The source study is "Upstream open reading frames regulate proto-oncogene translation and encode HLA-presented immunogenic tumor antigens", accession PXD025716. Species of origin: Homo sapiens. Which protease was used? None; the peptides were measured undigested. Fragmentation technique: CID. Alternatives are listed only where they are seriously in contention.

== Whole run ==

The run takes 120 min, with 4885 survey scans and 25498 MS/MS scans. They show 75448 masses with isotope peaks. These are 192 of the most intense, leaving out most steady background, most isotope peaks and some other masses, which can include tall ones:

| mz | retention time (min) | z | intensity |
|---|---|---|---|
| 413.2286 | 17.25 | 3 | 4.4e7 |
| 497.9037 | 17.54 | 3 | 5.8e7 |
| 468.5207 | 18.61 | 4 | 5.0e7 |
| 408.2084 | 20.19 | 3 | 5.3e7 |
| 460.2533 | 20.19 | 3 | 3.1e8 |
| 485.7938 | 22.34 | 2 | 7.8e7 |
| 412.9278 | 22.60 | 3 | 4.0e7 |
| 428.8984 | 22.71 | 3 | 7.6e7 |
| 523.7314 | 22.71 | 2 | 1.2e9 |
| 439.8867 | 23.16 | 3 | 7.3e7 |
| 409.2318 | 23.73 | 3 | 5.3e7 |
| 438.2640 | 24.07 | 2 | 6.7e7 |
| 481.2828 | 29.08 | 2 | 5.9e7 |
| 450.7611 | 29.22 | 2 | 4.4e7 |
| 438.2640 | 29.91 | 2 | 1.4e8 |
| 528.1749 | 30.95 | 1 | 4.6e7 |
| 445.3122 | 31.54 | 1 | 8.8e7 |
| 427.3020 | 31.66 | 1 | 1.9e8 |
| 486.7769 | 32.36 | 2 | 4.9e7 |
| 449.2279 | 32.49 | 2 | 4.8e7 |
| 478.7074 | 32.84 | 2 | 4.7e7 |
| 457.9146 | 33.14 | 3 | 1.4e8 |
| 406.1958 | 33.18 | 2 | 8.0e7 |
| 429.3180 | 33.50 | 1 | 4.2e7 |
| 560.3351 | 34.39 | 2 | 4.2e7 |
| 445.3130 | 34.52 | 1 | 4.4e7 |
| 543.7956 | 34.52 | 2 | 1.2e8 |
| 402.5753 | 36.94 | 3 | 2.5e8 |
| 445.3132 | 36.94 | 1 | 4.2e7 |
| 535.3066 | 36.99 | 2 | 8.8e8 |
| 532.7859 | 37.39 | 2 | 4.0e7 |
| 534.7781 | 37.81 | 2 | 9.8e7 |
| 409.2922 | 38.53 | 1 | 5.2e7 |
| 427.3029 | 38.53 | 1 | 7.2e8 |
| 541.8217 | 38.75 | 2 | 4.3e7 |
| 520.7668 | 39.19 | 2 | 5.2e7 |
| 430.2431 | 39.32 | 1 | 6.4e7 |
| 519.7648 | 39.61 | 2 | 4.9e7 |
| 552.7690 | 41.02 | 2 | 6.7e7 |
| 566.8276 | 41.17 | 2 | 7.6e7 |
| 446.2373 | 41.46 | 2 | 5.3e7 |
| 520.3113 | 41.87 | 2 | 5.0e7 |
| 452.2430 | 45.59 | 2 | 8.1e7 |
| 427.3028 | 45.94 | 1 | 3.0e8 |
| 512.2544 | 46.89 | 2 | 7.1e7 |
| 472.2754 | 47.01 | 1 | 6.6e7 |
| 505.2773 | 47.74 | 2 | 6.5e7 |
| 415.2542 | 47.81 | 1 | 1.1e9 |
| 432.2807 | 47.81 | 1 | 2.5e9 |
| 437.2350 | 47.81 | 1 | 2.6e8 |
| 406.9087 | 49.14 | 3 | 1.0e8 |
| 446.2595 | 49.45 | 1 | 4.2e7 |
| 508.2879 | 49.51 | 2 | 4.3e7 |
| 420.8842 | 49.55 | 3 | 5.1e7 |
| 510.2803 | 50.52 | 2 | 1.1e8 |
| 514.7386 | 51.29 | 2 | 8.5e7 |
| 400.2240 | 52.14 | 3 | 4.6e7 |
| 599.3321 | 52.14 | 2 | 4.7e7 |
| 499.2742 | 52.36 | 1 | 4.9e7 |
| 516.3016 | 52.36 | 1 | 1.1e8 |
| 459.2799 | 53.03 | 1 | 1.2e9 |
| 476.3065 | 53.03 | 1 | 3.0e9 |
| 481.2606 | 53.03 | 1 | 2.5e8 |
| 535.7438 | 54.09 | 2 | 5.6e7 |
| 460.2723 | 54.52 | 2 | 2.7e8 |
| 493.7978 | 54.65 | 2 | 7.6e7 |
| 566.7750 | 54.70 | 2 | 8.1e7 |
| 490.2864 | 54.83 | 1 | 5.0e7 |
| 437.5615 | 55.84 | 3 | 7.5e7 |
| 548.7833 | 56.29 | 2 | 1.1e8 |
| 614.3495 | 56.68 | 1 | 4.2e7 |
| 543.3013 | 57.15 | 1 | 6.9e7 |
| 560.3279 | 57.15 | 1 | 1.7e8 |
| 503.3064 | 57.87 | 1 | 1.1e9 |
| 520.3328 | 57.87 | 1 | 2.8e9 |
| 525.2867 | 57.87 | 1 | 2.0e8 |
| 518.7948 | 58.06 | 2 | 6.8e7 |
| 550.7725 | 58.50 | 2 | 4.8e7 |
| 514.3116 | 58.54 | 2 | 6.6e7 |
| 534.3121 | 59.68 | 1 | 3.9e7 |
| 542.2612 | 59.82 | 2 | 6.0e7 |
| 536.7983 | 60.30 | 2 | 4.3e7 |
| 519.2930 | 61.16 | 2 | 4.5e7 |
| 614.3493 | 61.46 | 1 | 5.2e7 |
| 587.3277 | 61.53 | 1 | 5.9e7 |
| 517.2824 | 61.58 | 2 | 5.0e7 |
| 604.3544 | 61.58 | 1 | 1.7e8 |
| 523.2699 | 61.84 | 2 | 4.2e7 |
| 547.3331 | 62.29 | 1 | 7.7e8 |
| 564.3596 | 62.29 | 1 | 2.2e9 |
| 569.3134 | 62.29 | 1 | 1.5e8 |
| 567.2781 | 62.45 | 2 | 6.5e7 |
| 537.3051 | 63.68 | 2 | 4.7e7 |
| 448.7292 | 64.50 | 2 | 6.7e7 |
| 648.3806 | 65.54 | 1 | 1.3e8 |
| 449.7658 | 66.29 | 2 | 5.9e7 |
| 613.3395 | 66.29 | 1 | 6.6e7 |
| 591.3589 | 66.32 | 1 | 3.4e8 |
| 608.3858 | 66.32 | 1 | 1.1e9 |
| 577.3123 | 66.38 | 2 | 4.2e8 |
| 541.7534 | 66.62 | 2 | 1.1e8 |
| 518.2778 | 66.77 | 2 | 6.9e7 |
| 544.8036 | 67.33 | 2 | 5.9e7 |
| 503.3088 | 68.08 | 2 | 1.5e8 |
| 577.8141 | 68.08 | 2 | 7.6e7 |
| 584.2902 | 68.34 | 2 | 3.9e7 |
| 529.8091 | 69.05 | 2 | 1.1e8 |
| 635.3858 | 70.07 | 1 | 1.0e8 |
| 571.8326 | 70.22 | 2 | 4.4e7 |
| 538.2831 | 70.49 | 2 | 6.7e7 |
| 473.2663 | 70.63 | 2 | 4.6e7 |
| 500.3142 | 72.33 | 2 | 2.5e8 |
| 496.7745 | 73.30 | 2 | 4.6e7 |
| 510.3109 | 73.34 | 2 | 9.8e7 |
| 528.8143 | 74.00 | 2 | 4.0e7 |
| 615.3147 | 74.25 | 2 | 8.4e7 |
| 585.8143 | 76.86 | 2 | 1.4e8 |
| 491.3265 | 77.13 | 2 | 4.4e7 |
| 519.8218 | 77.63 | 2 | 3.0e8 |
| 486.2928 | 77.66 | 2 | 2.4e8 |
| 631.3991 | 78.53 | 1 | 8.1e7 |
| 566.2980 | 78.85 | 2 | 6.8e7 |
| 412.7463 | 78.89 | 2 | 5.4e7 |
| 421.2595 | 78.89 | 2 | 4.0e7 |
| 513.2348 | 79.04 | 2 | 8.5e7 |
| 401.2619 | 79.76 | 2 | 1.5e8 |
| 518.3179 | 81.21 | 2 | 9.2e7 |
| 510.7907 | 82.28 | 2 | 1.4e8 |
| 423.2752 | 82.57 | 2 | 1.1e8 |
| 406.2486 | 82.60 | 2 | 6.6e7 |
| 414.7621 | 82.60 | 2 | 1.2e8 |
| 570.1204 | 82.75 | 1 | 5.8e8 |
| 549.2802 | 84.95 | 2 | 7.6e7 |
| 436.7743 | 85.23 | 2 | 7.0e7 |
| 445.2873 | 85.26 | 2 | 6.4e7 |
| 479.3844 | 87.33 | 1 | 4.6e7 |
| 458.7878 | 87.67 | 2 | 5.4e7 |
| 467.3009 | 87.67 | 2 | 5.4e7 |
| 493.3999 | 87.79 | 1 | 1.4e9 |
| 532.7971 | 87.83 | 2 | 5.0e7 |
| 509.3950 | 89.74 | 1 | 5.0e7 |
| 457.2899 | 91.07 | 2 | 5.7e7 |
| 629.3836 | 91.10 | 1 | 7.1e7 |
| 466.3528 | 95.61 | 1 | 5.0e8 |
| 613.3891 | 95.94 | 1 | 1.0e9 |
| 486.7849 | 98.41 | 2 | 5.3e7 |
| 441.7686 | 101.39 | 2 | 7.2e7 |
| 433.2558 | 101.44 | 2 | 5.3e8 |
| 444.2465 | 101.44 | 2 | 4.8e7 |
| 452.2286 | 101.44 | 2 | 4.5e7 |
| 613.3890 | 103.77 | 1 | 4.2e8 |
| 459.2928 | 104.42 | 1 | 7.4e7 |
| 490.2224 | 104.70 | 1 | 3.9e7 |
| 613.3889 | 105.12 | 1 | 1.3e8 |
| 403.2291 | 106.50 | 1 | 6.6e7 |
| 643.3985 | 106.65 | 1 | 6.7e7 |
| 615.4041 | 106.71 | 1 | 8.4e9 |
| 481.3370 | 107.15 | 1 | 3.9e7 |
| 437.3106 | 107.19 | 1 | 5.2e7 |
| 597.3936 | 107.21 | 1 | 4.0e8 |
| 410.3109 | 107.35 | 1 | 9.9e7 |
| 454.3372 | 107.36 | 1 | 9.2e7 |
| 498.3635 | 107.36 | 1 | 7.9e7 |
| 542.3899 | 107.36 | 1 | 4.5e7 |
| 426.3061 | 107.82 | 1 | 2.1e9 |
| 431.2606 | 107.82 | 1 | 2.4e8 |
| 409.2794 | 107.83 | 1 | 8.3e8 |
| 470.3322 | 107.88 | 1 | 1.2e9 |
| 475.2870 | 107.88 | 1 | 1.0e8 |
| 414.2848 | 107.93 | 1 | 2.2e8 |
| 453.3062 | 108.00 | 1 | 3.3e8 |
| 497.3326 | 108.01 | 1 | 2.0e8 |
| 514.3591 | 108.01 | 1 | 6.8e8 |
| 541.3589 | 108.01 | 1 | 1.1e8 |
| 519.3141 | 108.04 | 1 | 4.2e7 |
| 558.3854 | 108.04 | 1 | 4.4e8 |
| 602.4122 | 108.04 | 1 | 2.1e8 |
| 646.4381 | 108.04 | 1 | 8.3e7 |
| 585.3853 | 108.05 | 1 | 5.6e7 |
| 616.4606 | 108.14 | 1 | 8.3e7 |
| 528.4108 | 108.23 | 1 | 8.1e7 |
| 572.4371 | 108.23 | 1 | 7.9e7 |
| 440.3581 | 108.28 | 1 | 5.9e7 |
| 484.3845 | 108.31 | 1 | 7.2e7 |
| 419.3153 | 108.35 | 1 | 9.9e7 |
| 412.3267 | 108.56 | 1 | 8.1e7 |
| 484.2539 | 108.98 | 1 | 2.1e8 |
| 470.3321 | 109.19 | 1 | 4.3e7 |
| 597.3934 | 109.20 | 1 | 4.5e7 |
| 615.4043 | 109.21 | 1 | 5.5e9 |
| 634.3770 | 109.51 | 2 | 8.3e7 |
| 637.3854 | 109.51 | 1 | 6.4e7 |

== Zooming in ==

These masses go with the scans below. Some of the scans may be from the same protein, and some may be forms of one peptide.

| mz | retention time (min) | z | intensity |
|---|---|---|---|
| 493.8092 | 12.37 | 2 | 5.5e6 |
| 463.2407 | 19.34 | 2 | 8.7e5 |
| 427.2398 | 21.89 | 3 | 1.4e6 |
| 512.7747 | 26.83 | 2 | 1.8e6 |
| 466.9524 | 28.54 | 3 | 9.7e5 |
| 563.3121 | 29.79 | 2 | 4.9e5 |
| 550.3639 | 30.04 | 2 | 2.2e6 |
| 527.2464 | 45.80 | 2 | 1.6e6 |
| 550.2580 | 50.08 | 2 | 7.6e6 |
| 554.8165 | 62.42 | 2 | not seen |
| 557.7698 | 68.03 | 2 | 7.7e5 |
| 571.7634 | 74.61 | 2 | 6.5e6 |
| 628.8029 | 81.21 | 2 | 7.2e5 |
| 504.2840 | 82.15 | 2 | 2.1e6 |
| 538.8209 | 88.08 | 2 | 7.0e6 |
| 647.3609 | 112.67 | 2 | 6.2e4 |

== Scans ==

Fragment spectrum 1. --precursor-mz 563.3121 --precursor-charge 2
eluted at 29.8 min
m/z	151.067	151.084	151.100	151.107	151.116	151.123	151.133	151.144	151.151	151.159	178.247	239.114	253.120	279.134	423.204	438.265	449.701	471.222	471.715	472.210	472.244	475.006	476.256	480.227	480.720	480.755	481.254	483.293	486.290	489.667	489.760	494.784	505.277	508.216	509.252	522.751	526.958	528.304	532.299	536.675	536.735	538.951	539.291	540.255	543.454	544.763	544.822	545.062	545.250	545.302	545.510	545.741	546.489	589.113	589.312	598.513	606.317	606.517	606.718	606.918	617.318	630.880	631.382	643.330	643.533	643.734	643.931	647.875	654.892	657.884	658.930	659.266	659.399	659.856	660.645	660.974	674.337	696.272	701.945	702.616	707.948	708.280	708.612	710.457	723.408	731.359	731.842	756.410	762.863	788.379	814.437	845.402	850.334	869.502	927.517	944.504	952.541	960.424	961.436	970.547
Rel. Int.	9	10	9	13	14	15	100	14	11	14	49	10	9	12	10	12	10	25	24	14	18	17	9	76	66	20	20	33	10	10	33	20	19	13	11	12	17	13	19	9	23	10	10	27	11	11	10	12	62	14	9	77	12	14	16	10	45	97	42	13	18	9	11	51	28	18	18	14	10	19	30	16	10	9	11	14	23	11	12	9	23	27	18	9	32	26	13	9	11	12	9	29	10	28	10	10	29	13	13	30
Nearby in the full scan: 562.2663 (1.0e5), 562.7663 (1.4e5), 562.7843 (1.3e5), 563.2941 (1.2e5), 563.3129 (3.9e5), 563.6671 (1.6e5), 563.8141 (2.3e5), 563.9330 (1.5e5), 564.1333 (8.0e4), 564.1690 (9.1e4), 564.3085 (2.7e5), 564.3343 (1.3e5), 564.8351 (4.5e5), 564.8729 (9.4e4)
ID: GRWKDILTH (90%)
Protein: Chromodomain-helicase-DNA-binding protein 6 (CHD6, Q8TD26)
Peak labels: {"b5": 643.330, "y4": 483.293, "b8": 970.547, "b8-H2O": 952.541, "b7": 869.502, "b4": 528.304, "y2-H2O": 239.114, "b6": 756.410}

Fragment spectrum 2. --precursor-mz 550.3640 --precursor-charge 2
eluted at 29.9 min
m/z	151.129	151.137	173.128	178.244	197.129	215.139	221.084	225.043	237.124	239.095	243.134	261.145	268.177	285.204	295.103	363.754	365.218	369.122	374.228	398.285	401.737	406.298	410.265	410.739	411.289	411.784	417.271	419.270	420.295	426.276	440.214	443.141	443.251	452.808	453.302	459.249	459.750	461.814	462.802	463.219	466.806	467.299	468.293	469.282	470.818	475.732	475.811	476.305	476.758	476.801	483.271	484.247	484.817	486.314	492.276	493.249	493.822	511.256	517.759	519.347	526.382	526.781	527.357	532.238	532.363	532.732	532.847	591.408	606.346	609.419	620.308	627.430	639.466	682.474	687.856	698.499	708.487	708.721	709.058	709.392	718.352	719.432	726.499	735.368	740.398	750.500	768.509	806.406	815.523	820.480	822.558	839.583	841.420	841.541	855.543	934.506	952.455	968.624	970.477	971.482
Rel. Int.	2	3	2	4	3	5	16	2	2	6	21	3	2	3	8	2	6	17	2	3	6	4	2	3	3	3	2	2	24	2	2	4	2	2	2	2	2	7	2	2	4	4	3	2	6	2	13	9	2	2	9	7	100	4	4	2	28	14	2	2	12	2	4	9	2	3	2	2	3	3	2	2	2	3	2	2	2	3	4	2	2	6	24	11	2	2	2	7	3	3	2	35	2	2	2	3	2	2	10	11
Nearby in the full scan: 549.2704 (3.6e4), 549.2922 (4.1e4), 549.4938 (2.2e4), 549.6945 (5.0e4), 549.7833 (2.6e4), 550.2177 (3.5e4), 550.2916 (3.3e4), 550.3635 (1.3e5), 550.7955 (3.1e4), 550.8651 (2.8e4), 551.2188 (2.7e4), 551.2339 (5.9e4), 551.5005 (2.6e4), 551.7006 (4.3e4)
ID: KRLKTVLEL (99%)
Protein: Caprin-1 (CAPRIN1, Q14444)
Peak labels: {"b8^2": 484.817, "b7": 839.583, "b6": 726.499, "b7^2": 420.295, "y2-H2O": 243.134, "b8-H2O^2": 475.811, "b4": 526.382, "b8-NH3^2": 476.305, "y8^2": 486.314, "b5-H2O": 609.419, "b2": 285.204, "y2": 261.145, "b3": 398.285, "b7-H2O^2": 411.289, "y7": 815.523, "b7-NH3^2": 411.784, "b6^2": 363.754, "y3": 374.228, "a6": 698.499, "b5": 627.430, "b2-NH3": 268.177, "b7-NH3": 822.558, "int(TVLE)": 443.251, "b8": 968.624, "b6-H2O": 708.487}
Apparently also in the isolation window: KYINTDAKF/2 at m/z 550.29, with y3 365.218, b6 735.368, b7 806.406, y8 971.482

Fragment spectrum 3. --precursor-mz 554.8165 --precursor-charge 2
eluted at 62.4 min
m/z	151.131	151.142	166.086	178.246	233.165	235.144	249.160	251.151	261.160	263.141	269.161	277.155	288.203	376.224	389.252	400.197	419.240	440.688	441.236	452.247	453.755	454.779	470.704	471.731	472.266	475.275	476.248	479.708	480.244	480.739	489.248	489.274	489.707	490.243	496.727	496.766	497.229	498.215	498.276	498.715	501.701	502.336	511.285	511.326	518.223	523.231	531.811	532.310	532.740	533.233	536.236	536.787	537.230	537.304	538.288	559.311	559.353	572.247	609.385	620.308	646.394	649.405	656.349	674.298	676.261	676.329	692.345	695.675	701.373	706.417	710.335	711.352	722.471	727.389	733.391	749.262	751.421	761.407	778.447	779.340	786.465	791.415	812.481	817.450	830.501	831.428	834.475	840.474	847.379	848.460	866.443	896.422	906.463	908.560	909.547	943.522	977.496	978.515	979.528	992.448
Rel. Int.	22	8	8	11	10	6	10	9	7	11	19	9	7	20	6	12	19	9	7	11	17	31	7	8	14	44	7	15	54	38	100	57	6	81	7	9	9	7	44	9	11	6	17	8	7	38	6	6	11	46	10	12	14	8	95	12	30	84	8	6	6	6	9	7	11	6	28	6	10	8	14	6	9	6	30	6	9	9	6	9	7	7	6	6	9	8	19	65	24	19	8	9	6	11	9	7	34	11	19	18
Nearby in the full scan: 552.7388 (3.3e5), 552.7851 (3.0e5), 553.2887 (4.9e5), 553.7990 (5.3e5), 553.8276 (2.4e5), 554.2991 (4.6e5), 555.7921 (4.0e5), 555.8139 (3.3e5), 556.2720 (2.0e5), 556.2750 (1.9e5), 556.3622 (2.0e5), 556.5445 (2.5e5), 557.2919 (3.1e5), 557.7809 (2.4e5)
ID: AEWLRALHL (90%)
Protein: Arf-GAP with Rho-GAP domain, ANK repeat and PH domain-containing protein 1 (ARAP1, Q96P48)
Peak labels: {"b7": 840.474, "b8^2": 489.274, "y7^2": 454.779, "y2": 269.161, "y7": 908.560, "b5": 656.349, "y2-H2O": 251.151, "y6": 722.471, "y5": 609.385, "b6": 727.389, "a7": 812.481}
Apparently also in the isolation window: IYQKAFDLI/2 at m/z 555.81, with b2 277.155, y6 706.417, b6 751.421, y7 834.475, b7 866.443, b8 979.528

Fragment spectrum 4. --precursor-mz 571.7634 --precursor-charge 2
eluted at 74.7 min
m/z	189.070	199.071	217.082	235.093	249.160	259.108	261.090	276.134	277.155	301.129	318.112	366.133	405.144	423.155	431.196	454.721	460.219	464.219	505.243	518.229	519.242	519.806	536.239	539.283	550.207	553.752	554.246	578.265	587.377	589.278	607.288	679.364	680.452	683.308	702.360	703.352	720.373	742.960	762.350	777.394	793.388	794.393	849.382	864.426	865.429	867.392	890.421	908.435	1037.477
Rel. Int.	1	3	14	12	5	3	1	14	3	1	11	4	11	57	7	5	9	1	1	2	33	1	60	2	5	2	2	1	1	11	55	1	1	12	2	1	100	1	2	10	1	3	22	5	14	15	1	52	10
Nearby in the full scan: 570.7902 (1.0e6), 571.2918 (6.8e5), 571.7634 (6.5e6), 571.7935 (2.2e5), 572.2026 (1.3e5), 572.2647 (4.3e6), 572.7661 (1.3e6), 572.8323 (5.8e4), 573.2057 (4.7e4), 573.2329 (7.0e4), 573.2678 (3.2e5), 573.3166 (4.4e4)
ID: FQPSFLGMES (50%); or FQPSFIGMES (50%)
The I/L forms fit the peaks equally well.
Protein: Actin, cytoplasmic 1 (ACTB, P60709) (or a close relative)
Peak labels, assuming the first: {"b6": 720.373, "y5": 536.239, "y4": 423.155, "b5": 607.288, "b8": 908.435, "y8-H2O": 849.382, "y8": 867.392, "b2": 276.134, "y2-H2O": 217.082, "y6": 683.308, "y2": 235.093, "b5-H2O": 589.278, "y4-H2O": 405.144, "int(GME)": 318.112, "b7": 777.394, "b9": 1037.477, "b4": 460.219, "int(LGME)": 431.196, "y3": 366.133, "b2-NH3": 259.108, "y5-H2O": 518.229, "b6-H2O": 702.360, "int(ME)": 261.090, "b8-H2O": 890.421, "b6-NH3": 703.352, "int(GM)": 189.070}

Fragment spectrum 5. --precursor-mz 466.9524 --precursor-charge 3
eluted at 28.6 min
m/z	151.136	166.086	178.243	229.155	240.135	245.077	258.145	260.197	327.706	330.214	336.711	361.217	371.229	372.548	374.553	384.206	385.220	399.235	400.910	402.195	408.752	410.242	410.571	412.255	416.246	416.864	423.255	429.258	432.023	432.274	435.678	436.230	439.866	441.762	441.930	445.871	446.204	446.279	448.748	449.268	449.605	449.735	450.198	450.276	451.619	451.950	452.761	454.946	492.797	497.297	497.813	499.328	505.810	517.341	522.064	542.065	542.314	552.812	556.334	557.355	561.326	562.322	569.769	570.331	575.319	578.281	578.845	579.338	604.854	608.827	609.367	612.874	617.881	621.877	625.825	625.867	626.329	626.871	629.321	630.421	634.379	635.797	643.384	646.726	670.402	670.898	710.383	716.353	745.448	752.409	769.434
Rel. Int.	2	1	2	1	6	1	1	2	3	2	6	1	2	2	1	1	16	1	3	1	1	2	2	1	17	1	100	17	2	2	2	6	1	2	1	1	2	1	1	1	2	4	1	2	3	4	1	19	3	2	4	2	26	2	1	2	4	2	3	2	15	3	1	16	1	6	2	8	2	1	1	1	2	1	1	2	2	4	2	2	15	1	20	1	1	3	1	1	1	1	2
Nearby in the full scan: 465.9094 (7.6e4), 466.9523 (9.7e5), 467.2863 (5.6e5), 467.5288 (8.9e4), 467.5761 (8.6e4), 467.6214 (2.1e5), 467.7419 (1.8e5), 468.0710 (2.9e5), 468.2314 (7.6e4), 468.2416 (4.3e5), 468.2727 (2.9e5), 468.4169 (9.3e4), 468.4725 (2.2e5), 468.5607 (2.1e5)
ID: REIVRDIKEKL (99%)
Protein: Actin, cytoplasmic 1 (ACTB, P60709) (or a close relative)
Peak labels: {"b8^2": 505.810, "b9^2": 570.331, "b6^2": 385.220, "b9-H2O^2": 561.326, "b10^2": 634.379, "b5^2": 327.706, "b7^2": 441.762, "y5": 630.421, "y2": 260.197, "y3-H2O": 371.229, "b8-NH3^2": 497.297, "y4": 517.341, "y9^2": 557.355, "b10-NH3^2": 625.867, "y4-H2O": 499.328, "b6": 769.434, "b3": 399.235, "y10^2": 621.877, "y10-H2O^2": 612.874, "y6": 745.448, "b6-NH3": 752.409}

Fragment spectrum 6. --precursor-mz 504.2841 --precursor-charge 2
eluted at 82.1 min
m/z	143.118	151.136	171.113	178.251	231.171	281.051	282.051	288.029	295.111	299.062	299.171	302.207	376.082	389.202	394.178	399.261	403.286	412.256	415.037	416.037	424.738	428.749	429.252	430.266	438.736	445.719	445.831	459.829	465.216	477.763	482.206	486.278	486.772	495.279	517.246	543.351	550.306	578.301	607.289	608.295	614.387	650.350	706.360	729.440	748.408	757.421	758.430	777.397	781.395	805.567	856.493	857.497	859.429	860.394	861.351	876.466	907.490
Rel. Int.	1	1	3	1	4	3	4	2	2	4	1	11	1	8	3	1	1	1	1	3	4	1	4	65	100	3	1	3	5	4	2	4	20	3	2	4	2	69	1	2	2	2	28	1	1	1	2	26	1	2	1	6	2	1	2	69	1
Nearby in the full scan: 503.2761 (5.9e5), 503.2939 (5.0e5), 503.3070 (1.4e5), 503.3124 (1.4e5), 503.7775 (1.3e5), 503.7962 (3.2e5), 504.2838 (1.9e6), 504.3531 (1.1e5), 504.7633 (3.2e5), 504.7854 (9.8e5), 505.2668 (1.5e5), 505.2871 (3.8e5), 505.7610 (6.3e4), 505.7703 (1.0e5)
ID: MYVAIQAVL (99%)
Protein: Actin, cytoplasmic 1 (ACTB, P60709) (or a close relative)
Peak labels: {"b8": 876.466, "b5": 578.301, "y4": 430.266, "b6": 706.360, "b7": 777.397, "y3": 302.207, "b4": 465.216, "y5": 543.351, "y2": 231.171, "b3": 394.178, "parent-H2O^2": 495.279, "int(VA)": 171.113, "y6": 614.387, "a5": 550.306, "b2": 295.111, "int(QAV)": 299.171, "y4-H2O": 412.256, "int(VA-CO)": 143.118}
Apparently also in the isolation window: TLIAPNFVM/2 at m/z 503.28, with b4 399.261, y5 607.289, b7 757.421, b8 856.493

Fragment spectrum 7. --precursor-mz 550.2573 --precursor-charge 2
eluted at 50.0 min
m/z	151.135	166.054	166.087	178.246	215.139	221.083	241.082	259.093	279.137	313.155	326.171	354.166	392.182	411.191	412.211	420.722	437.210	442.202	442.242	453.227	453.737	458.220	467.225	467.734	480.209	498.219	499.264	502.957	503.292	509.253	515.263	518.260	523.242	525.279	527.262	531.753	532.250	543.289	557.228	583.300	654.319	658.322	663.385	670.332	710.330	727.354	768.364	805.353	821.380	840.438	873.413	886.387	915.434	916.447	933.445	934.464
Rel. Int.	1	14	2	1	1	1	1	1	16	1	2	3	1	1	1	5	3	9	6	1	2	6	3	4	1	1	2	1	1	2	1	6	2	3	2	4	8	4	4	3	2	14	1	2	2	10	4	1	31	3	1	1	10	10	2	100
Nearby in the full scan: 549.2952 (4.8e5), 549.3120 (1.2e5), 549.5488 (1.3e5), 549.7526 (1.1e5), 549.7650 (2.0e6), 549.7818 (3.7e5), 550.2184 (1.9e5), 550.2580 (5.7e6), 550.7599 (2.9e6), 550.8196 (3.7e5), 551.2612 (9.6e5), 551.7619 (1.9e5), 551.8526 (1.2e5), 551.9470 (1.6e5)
ID: GRDLTDYLM[Oxidation] (99%)
Protein: Actin, cytoplasmic 1 (ACTB, P60709) (or a close relative)
Peak labels: {"b8": 934.464, "b7": 821.380, "y2": 279.137, "y1": 166.054, "b6": 658.322, "b8-H2O": 916.447, "y3": 442.202, "b4": 442.242, "parent-CH4SO^2": 518.260, "y4": 557.228, "b8^2": 467.734, "b5": 543.289, "b5-H2O": 525.279, "y7": 886.387, "y2-CH4SO": 215.139, "b7^2": 411.191, "int(DYL)": 392.182}
Apparently also in the isolation window: EEIGSRNFF/2 at m/z 549.76, with y1 166.087, b2 259.093, y2 313.155, y4 583.300, y5 670.332, y6 727.354, y7 840.438, b8 933.445

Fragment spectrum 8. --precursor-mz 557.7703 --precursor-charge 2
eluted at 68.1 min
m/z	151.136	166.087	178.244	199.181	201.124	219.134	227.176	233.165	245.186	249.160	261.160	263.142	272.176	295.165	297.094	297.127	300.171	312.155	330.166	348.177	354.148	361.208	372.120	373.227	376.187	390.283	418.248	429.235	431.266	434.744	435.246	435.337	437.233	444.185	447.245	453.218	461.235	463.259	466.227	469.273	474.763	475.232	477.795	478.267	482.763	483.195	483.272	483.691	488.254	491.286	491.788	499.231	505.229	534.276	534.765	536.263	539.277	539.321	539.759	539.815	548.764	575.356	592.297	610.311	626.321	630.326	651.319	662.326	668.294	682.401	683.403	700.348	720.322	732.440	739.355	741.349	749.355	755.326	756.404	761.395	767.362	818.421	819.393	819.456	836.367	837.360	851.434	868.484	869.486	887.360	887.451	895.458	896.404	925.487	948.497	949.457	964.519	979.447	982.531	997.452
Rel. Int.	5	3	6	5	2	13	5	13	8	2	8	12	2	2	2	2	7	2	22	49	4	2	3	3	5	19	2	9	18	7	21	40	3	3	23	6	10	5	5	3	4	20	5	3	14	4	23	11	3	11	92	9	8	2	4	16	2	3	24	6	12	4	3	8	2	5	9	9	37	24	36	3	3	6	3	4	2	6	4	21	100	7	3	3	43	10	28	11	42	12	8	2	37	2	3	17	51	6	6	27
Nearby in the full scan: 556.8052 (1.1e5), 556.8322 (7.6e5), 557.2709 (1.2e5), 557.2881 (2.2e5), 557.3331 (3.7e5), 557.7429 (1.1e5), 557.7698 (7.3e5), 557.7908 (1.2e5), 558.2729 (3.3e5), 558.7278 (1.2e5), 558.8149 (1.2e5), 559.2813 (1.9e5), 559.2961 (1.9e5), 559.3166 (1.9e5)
ID: FIDEYVETV (99%)
Protein: Phosphoinositide 3-kinase adapter protein 1 (PIK3AP1, Q6ZUJ8)
Peak labels: {"b6": 767.362, "y3": 348.177, "y7-H2O": 836.367, "b7": 896.404, "b5": 668.294, "b8": 997.452, "y4": 447.245, "y3-H2O": 330.166, "y8-H2O": 949.457, "a2": 233.165, "y2": 219.134, "parent-H2O^2": 548.764, "y4-H2O": 429.235, "b2": 261.160, "b4": 505.229, "y5": 610.311, "b8-H2O": 979.447, "b3": 376.187, "y5-H2O": 592.297, "y6": 739.355, "y2-H2O": 201.124, "b6-H2O": 749.355}

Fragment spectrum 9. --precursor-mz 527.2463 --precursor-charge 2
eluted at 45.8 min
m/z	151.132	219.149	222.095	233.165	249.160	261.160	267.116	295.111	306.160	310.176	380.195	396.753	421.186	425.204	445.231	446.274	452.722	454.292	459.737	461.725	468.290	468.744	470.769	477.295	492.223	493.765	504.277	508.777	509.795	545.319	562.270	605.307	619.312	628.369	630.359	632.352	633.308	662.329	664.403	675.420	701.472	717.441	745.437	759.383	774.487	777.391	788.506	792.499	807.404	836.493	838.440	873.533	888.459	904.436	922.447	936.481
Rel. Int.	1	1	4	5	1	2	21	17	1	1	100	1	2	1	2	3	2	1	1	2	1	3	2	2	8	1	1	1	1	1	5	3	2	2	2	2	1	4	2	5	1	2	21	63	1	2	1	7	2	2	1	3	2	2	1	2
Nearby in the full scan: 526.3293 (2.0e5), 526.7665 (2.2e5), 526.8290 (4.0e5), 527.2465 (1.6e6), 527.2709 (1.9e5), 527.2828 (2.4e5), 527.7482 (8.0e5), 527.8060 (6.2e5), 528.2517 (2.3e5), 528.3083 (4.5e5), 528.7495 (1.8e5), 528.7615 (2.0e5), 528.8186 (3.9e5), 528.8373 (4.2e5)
ID: MYPGIADRM (99%)
Protein: Actin, cytoplasmic 1 (ACTB, P60709) (or a close relative)
Peak labels: {"y7^2": 380.195, "y7": 759.383, "a2": 267.116, "b2": 295.111, "y4": 492.223, "b5": 562.270, "y6": 662.329, "y5": 605.307, "y3": 421.186, "b8^2": 452.722, "y8^2": 461.725, "b8": 904.436, "b6": 633.308, "y2": 306.160, "y8": 922.447}

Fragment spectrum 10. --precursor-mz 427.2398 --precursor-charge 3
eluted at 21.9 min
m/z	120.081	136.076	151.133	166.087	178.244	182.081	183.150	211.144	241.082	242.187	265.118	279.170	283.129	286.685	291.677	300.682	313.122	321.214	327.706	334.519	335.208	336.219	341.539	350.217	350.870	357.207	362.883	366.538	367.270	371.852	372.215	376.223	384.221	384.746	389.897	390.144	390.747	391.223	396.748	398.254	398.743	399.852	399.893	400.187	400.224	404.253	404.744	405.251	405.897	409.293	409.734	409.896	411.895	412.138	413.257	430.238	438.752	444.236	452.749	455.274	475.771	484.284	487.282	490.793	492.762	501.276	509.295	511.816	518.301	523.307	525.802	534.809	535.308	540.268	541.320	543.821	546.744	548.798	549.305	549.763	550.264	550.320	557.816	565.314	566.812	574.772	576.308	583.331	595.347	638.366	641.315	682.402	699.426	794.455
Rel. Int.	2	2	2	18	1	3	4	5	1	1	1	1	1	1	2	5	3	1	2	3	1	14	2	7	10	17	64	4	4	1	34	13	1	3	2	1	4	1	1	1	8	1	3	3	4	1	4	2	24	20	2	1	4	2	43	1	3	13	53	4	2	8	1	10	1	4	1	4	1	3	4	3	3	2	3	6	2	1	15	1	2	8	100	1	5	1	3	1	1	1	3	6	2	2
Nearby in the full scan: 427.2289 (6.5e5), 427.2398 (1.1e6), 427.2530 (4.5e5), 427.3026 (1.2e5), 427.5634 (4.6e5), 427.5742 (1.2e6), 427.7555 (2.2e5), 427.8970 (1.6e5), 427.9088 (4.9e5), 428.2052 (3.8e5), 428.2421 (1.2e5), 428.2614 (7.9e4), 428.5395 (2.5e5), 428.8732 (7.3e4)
ID: KYRRYHPLF (99%)
Protein: Arf-GAP with Rho-GAP domain, ANK repeat and PH domain-containing protein 1 (ARAP1, Q96P48)
Peak labels: {"b8^2": 557.816, "b6^2": 452.749, "y1": 166.087, "b8-NH3^2": 549.305, "b6-NH3^2": 444.236, "y3": 376.223, "b7^2": 501.276, "y8^2": 576.308, "immonium Y": 136.076, "immonium F": 120.081, "y2": 279.170, "b7-NH3^2": 492.762, "b5^2": 384.221}

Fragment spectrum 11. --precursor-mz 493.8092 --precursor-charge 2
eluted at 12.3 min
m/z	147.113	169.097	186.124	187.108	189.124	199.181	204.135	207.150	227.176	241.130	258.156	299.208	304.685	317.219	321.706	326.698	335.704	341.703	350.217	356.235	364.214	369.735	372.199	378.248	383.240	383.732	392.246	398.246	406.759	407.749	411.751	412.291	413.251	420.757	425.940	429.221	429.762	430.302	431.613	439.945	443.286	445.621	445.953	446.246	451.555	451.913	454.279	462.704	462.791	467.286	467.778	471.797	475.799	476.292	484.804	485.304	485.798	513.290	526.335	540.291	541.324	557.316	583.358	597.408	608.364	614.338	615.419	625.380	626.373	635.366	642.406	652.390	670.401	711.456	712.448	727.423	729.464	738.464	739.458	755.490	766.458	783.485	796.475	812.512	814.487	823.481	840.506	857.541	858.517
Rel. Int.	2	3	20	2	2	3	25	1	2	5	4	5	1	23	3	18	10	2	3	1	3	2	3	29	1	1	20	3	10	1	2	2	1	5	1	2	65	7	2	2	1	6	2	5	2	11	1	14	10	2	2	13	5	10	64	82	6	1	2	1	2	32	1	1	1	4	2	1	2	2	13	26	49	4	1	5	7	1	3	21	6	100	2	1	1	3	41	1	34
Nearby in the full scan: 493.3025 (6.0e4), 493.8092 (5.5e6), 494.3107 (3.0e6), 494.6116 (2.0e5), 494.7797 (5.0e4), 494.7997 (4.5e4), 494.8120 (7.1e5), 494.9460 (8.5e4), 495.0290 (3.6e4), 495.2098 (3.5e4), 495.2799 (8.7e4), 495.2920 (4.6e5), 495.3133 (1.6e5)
ID: TRNGKIIGK (99%)
Protein: SPRY domain-containing protein 3 (SPRYD3, Q8NCJ5)
Peak labels: {"b7": 783.485, "parent-H2O^2": 484.804, "b6": 670.401, "b8": 840.506, "b5": 557.316, "b6-H2O": 652.390, "y2": 204.135, "y3": 317.219, "a7": 755.490, "b7^2": 392.246, "y2-H2O": 186.124, "b6-H2O^2": 326.698, "a6": 642.406, "b6^2": 335.704, "y4": 430.302, "y7": 729.464, "b7-NH3": 766.458, "b8^2": 420.757, "y3-H2O": 299.208, "b2-NH3": 241.130, "b2": 258.156, "b8-NH3": 823.481, "int(II-CO)": 199.181, "b3": 372.199, "b4": 429.221, "y1": 147.113, "b8-H2O^2": 411.751, "int(II)": 227.176, "y6": 615.419, "y2-NH3": 187.108, "y4-H2O": 412.291, "b7-NH3^2": 383.732, "int(NGKI)": 413.251, "b5-NH3": 540.291, "a8": 812.512, "y8^2": 443.286, "b7-H2O^2": 383.240}

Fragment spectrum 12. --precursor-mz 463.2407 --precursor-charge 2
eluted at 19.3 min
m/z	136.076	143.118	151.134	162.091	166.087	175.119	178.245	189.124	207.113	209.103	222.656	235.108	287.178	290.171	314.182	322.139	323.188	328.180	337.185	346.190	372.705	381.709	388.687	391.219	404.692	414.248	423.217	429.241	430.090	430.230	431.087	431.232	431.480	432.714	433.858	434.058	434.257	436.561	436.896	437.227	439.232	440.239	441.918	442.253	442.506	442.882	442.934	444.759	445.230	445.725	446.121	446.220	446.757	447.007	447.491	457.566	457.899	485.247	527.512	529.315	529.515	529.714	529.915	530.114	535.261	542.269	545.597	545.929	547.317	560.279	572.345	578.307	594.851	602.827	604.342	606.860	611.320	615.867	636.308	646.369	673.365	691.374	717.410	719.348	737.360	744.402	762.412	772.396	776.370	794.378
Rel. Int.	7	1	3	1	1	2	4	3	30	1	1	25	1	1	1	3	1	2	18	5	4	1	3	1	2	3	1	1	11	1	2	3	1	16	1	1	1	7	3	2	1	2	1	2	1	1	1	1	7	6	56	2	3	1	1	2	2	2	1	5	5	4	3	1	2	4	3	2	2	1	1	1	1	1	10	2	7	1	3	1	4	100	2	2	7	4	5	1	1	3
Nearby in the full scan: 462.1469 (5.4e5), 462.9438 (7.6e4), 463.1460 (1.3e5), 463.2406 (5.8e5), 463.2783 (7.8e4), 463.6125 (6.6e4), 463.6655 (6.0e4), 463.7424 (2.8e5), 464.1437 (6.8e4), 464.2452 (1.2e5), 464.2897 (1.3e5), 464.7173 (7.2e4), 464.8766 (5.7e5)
ID: YASGRTTGI (99%)
Protein: Actin, cytoplasmic 1 (ACTB, P60709) (or a close relative)
Peak labels: {"y7": 691.374, "a2": 207.113, "b2": 235.108, "y7-H2O^2": 337.185, "y6": 604.342, "b7": 737.360, "immonium Y": 136.076, "y7^2": 346.190, "y8": 762.412, "y5-H2O": 529.315, "y8-H2O": 744.402, "y7-H2O": 673.365, "y8-H2O^2": 372.705, "b8": 794.378, "y2": 189.124, "b3": 322.139, "b6": 636.308, "b8-H2O^2": 388.687, "b7-H2O": 719.348, "b5": 535.261, "y5": 547.317, "y4": 391.219, "y3": 290.171, "y8^2": 381.709, "b8-H2O": 776.370}

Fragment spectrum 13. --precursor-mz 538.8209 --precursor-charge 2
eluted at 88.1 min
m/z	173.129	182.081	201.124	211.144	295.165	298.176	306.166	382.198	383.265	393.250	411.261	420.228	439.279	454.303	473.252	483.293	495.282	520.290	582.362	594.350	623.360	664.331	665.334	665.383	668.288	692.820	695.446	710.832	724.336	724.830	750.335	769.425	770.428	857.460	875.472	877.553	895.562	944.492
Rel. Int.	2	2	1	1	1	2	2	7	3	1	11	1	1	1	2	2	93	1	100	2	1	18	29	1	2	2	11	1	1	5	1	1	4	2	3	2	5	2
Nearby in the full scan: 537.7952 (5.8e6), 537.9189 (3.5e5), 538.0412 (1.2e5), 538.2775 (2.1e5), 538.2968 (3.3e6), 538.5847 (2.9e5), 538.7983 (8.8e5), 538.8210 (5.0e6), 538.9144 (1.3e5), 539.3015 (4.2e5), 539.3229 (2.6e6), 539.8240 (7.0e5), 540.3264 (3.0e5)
ID: VAIQAVLSLY (99%)
Protein: Actin, cytoplasmic 1 (ACTB, P60709) (or a close relative)
Peak labels: {"b6": 582.362, "y4": 495.282, "b7": 695.446, "y3": 382.198, "b9": 895.562, "b9-H2O": 877.553, "b5": 483.293, "y5": 594.350, "y1": 182.081, "y2": 295.165, "y6": 665.383}
Apparently also in the isolation window: SLPLPNFSSL/2 at m/z 537.79, with b2 201.124, b3 298.176, y3 306.166, b4 411.261, y6 664.331, b7 769.425

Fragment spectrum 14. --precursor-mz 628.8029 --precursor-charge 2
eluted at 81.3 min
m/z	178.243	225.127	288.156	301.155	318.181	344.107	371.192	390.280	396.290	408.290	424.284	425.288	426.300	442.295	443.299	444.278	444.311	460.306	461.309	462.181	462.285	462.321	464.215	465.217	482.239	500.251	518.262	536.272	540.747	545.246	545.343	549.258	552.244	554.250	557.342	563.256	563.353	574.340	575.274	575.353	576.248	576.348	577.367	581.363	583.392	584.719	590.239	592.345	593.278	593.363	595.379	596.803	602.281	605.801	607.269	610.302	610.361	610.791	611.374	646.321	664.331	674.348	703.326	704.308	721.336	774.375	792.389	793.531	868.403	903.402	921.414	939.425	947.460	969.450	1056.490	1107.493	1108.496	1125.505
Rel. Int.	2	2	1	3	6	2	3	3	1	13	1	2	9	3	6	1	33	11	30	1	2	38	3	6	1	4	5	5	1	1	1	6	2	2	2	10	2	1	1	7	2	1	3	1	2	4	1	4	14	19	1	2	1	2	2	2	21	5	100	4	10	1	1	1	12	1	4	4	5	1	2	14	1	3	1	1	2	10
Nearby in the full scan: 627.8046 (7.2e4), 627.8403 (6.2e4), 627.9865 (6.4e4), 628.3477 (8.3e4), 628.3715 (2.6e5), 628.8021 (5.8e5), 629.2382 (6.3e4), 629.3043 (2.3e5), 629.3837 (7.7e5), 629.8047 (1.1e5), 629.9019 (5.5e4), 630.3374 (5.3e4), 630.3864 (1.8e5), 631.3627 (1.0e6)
ID: SLSTFQQM[Oxidation]WI (99%)
Protein: Actin, cytoplasmic 1 (ACTB, P60709) (or a close relative)
Peak labels: {"y4": 593.278, "b8": 939.425, "y5": 721.336, "b6": 664.331, "b9": 1125.505, "y3": 465.217, "y2": 318.181, "y6": 868.403, "b5": 536.272, "b5-H2O": 518.262, "b7": 792.389, "b6-H2O": 646.321, "y7": 969.450, "b4-H2O": 371.192, "int(STFQ)": 464.215, "parent-CH4SO^2": 596.803, "b8-H2O": 921.414, "y4-NH3": 576.248, "b9-H2O iso1": 1108.496, "int(QM[Oxidation]W)": 462.181, "b9-H2O": 1107.493, "int(QQM[Oxidation]W)": 590.239, "b3": 288.156, "b7-H2O": 774.375, "y8": 1056.490, "y5-NH3": 704.308}

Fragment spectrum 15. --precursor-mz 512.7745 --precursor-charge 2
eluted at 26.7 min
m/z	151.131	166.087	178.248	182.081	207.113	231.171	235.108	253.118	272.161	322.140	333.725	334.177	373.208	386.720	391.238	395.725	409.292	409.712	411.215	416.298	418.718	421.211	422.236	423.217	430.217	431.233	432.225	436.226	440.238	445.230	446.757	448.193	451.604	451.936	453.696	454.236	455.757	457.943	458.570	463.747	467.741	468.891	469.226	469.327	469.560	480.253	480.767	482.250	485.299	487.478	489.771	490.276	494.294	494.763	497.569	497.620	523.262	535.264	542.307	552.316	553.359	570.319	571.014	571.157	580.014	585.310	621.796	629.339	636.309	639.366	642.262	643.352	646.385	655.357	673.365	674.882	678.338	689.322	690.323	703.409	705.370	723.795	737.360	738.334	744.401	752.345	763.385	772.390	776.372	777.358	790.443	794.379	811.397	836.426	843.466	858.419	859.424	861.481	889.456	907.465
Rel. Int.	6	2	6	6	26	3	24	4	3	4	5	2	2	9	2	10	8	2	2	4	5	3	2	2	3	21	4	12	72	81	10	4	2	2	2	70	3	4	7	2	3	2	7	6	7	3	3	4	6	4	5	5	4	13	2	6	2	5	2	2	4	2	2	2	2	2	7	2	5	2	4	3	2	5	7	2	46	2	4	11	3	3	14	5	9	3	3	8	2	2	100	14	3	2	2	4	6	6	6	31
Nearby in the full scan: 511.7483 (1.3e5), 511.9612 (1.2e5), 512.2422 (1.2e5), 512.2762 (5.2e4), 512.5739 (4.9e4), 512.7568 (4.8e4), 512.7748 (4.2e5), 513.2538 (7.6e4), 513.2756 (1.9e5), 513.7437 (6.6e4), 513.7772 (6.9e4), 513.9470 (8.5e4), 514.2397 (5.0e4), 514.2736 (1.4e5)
Against scan 12, the neutral mass is about 99.07 Da heavier. The peaks in common include that scan's b2, b3, b5, b6, b7 and b8. Moved by the same mass, divided by the ion's charge: that scan's y5 to 646.385 (y6 here), y6 to 703.409 (y7 here), y7 to 790.443 (y8 here), y7^2 to 395.725 (y8^2 here), y8 to 861.481 (y9 here).
ID: YASGRTTGIV (99%)
Protein: Actin, cytoplasmic 1 (ACTB, P60709) (or a close relative)
Peak labels: {"y8": 790.443, "b9-H2O^2": 445.230, "b9^2": 454.236, "b9": 907.465, "a2": 207.113, "b2": 235.108, "b8": 794.379, "b7": 737.360, "y7": 703.409, "y8^2": 395.725, "y8-H2O^2": 386.720, "b9-H2O": 889.456, "y9": 861.481, "b6": 636.309, "b5": 535.264, "b3": 322.140, "y2": 231.171, "int(TGI)": 272.161, "y9-H2O": 843.466, "b8-H2O": 776.372, "y6": 646.385, "y9-H2O^2": 422.236, "int(TTGI)": 373.208, "b8-NH3": 777.358}
Apparently also in the isolation window: NVRTATESF/2 at m/z 512.76, with y1 166.087, y2 253.118, b5 542.307, b6 643.352, y7 811.397, b8 859.424

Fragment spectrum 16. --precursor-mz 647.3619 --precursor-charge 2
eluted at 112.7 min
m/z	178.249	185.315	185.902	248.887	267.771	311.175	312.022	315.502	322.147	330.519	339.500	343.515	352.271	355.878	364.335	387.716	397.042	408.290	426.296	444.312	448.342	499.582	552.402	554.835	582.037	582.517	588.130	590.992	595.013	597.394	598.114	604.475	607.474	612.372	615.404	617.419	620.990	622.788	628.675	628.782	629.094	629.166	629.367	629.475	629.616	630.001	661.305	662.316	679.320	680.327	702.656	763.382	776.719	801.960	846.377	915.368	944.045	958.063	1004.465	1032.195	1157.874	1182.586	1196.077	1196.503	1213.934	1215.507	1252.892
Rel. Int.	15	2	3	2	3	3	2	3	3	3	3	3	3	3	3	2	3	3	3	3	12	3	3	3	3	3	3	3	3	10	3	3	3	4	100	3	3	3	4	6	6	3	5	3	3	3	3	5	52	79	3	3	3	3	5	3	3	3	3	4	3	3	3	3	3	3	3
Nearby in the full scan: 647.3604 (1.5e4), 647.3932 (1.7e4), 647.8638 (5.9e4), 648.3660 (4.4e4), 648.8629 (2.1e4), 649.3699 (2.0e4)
ID: none found

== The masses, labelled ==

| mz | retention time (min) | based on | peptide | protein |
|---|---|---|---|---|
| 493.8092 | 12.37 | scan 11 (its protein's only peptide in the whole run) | TRNGKIIGK | SPRYD3 (rests on one peptide) |
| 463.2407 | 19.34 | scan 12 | YASGRTTGI | ACTB (or a close relative) |
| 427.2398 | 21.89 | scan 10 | KYRRYHPLF | ARAP1 |
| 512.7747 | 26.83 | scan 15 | YASGRTTGIV | ACTB (or a close relative) |
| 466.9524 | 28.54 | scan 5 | REIVRDIKEKL | ACTB (or a close relative) |
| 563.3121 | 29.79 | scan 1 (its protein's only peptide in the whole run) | GRWKDILTH | CHD6 (rests on one peptide) |
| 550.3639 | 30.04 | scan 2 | KRLKTVLEL | CAPRIN1 |
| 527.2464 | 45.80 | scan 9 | MYPGIADRM | ACTB (or a close relative) |
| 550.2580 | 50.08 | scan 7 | GRDLTDYLM[Oxidation] | ACTB (or a close relative) |
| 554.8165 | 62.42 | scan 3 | AEWLRALHL | ARAP1 |
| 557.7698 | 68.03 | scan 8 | FIDEYVETV | PIK3AP1 |
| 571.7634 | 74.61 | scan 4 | FQPSFLGMES (I or L uncertain) | ACTB (or a close relative) |
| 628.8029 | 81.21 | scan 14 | SLSTFQQM[Oxidation]WI | ACTB (or a close relative) |
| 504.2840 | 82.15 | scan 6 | MYVAIQAVL | ACTB (or a close relative) |
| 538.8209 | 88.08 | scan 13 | VAIQAVLSLY | ACTB (or a close relative) |
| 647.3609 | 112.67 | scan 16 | not assigned | - |

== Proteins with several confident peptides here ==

- Scans 3 and 10: 2 peptides of Arf-GAP with Rho-GAP domain, ANK repeat and PH domain-containing protein 1 (ARAP1, Q96P48). These scans cover residues 12-20 and 648-656 of its 1450 residues.
- Scans 4, 5, 6, 7, 9, 12, 13, 14 and 15: 9 peptides of Actin, cytoplasmic 1 (ACTB, P60709). These scans cover residues 132-152, 182-190, 206-216, 262-271, 305-313 and 348-357 of its 375 residues. Each could also come from a close relative.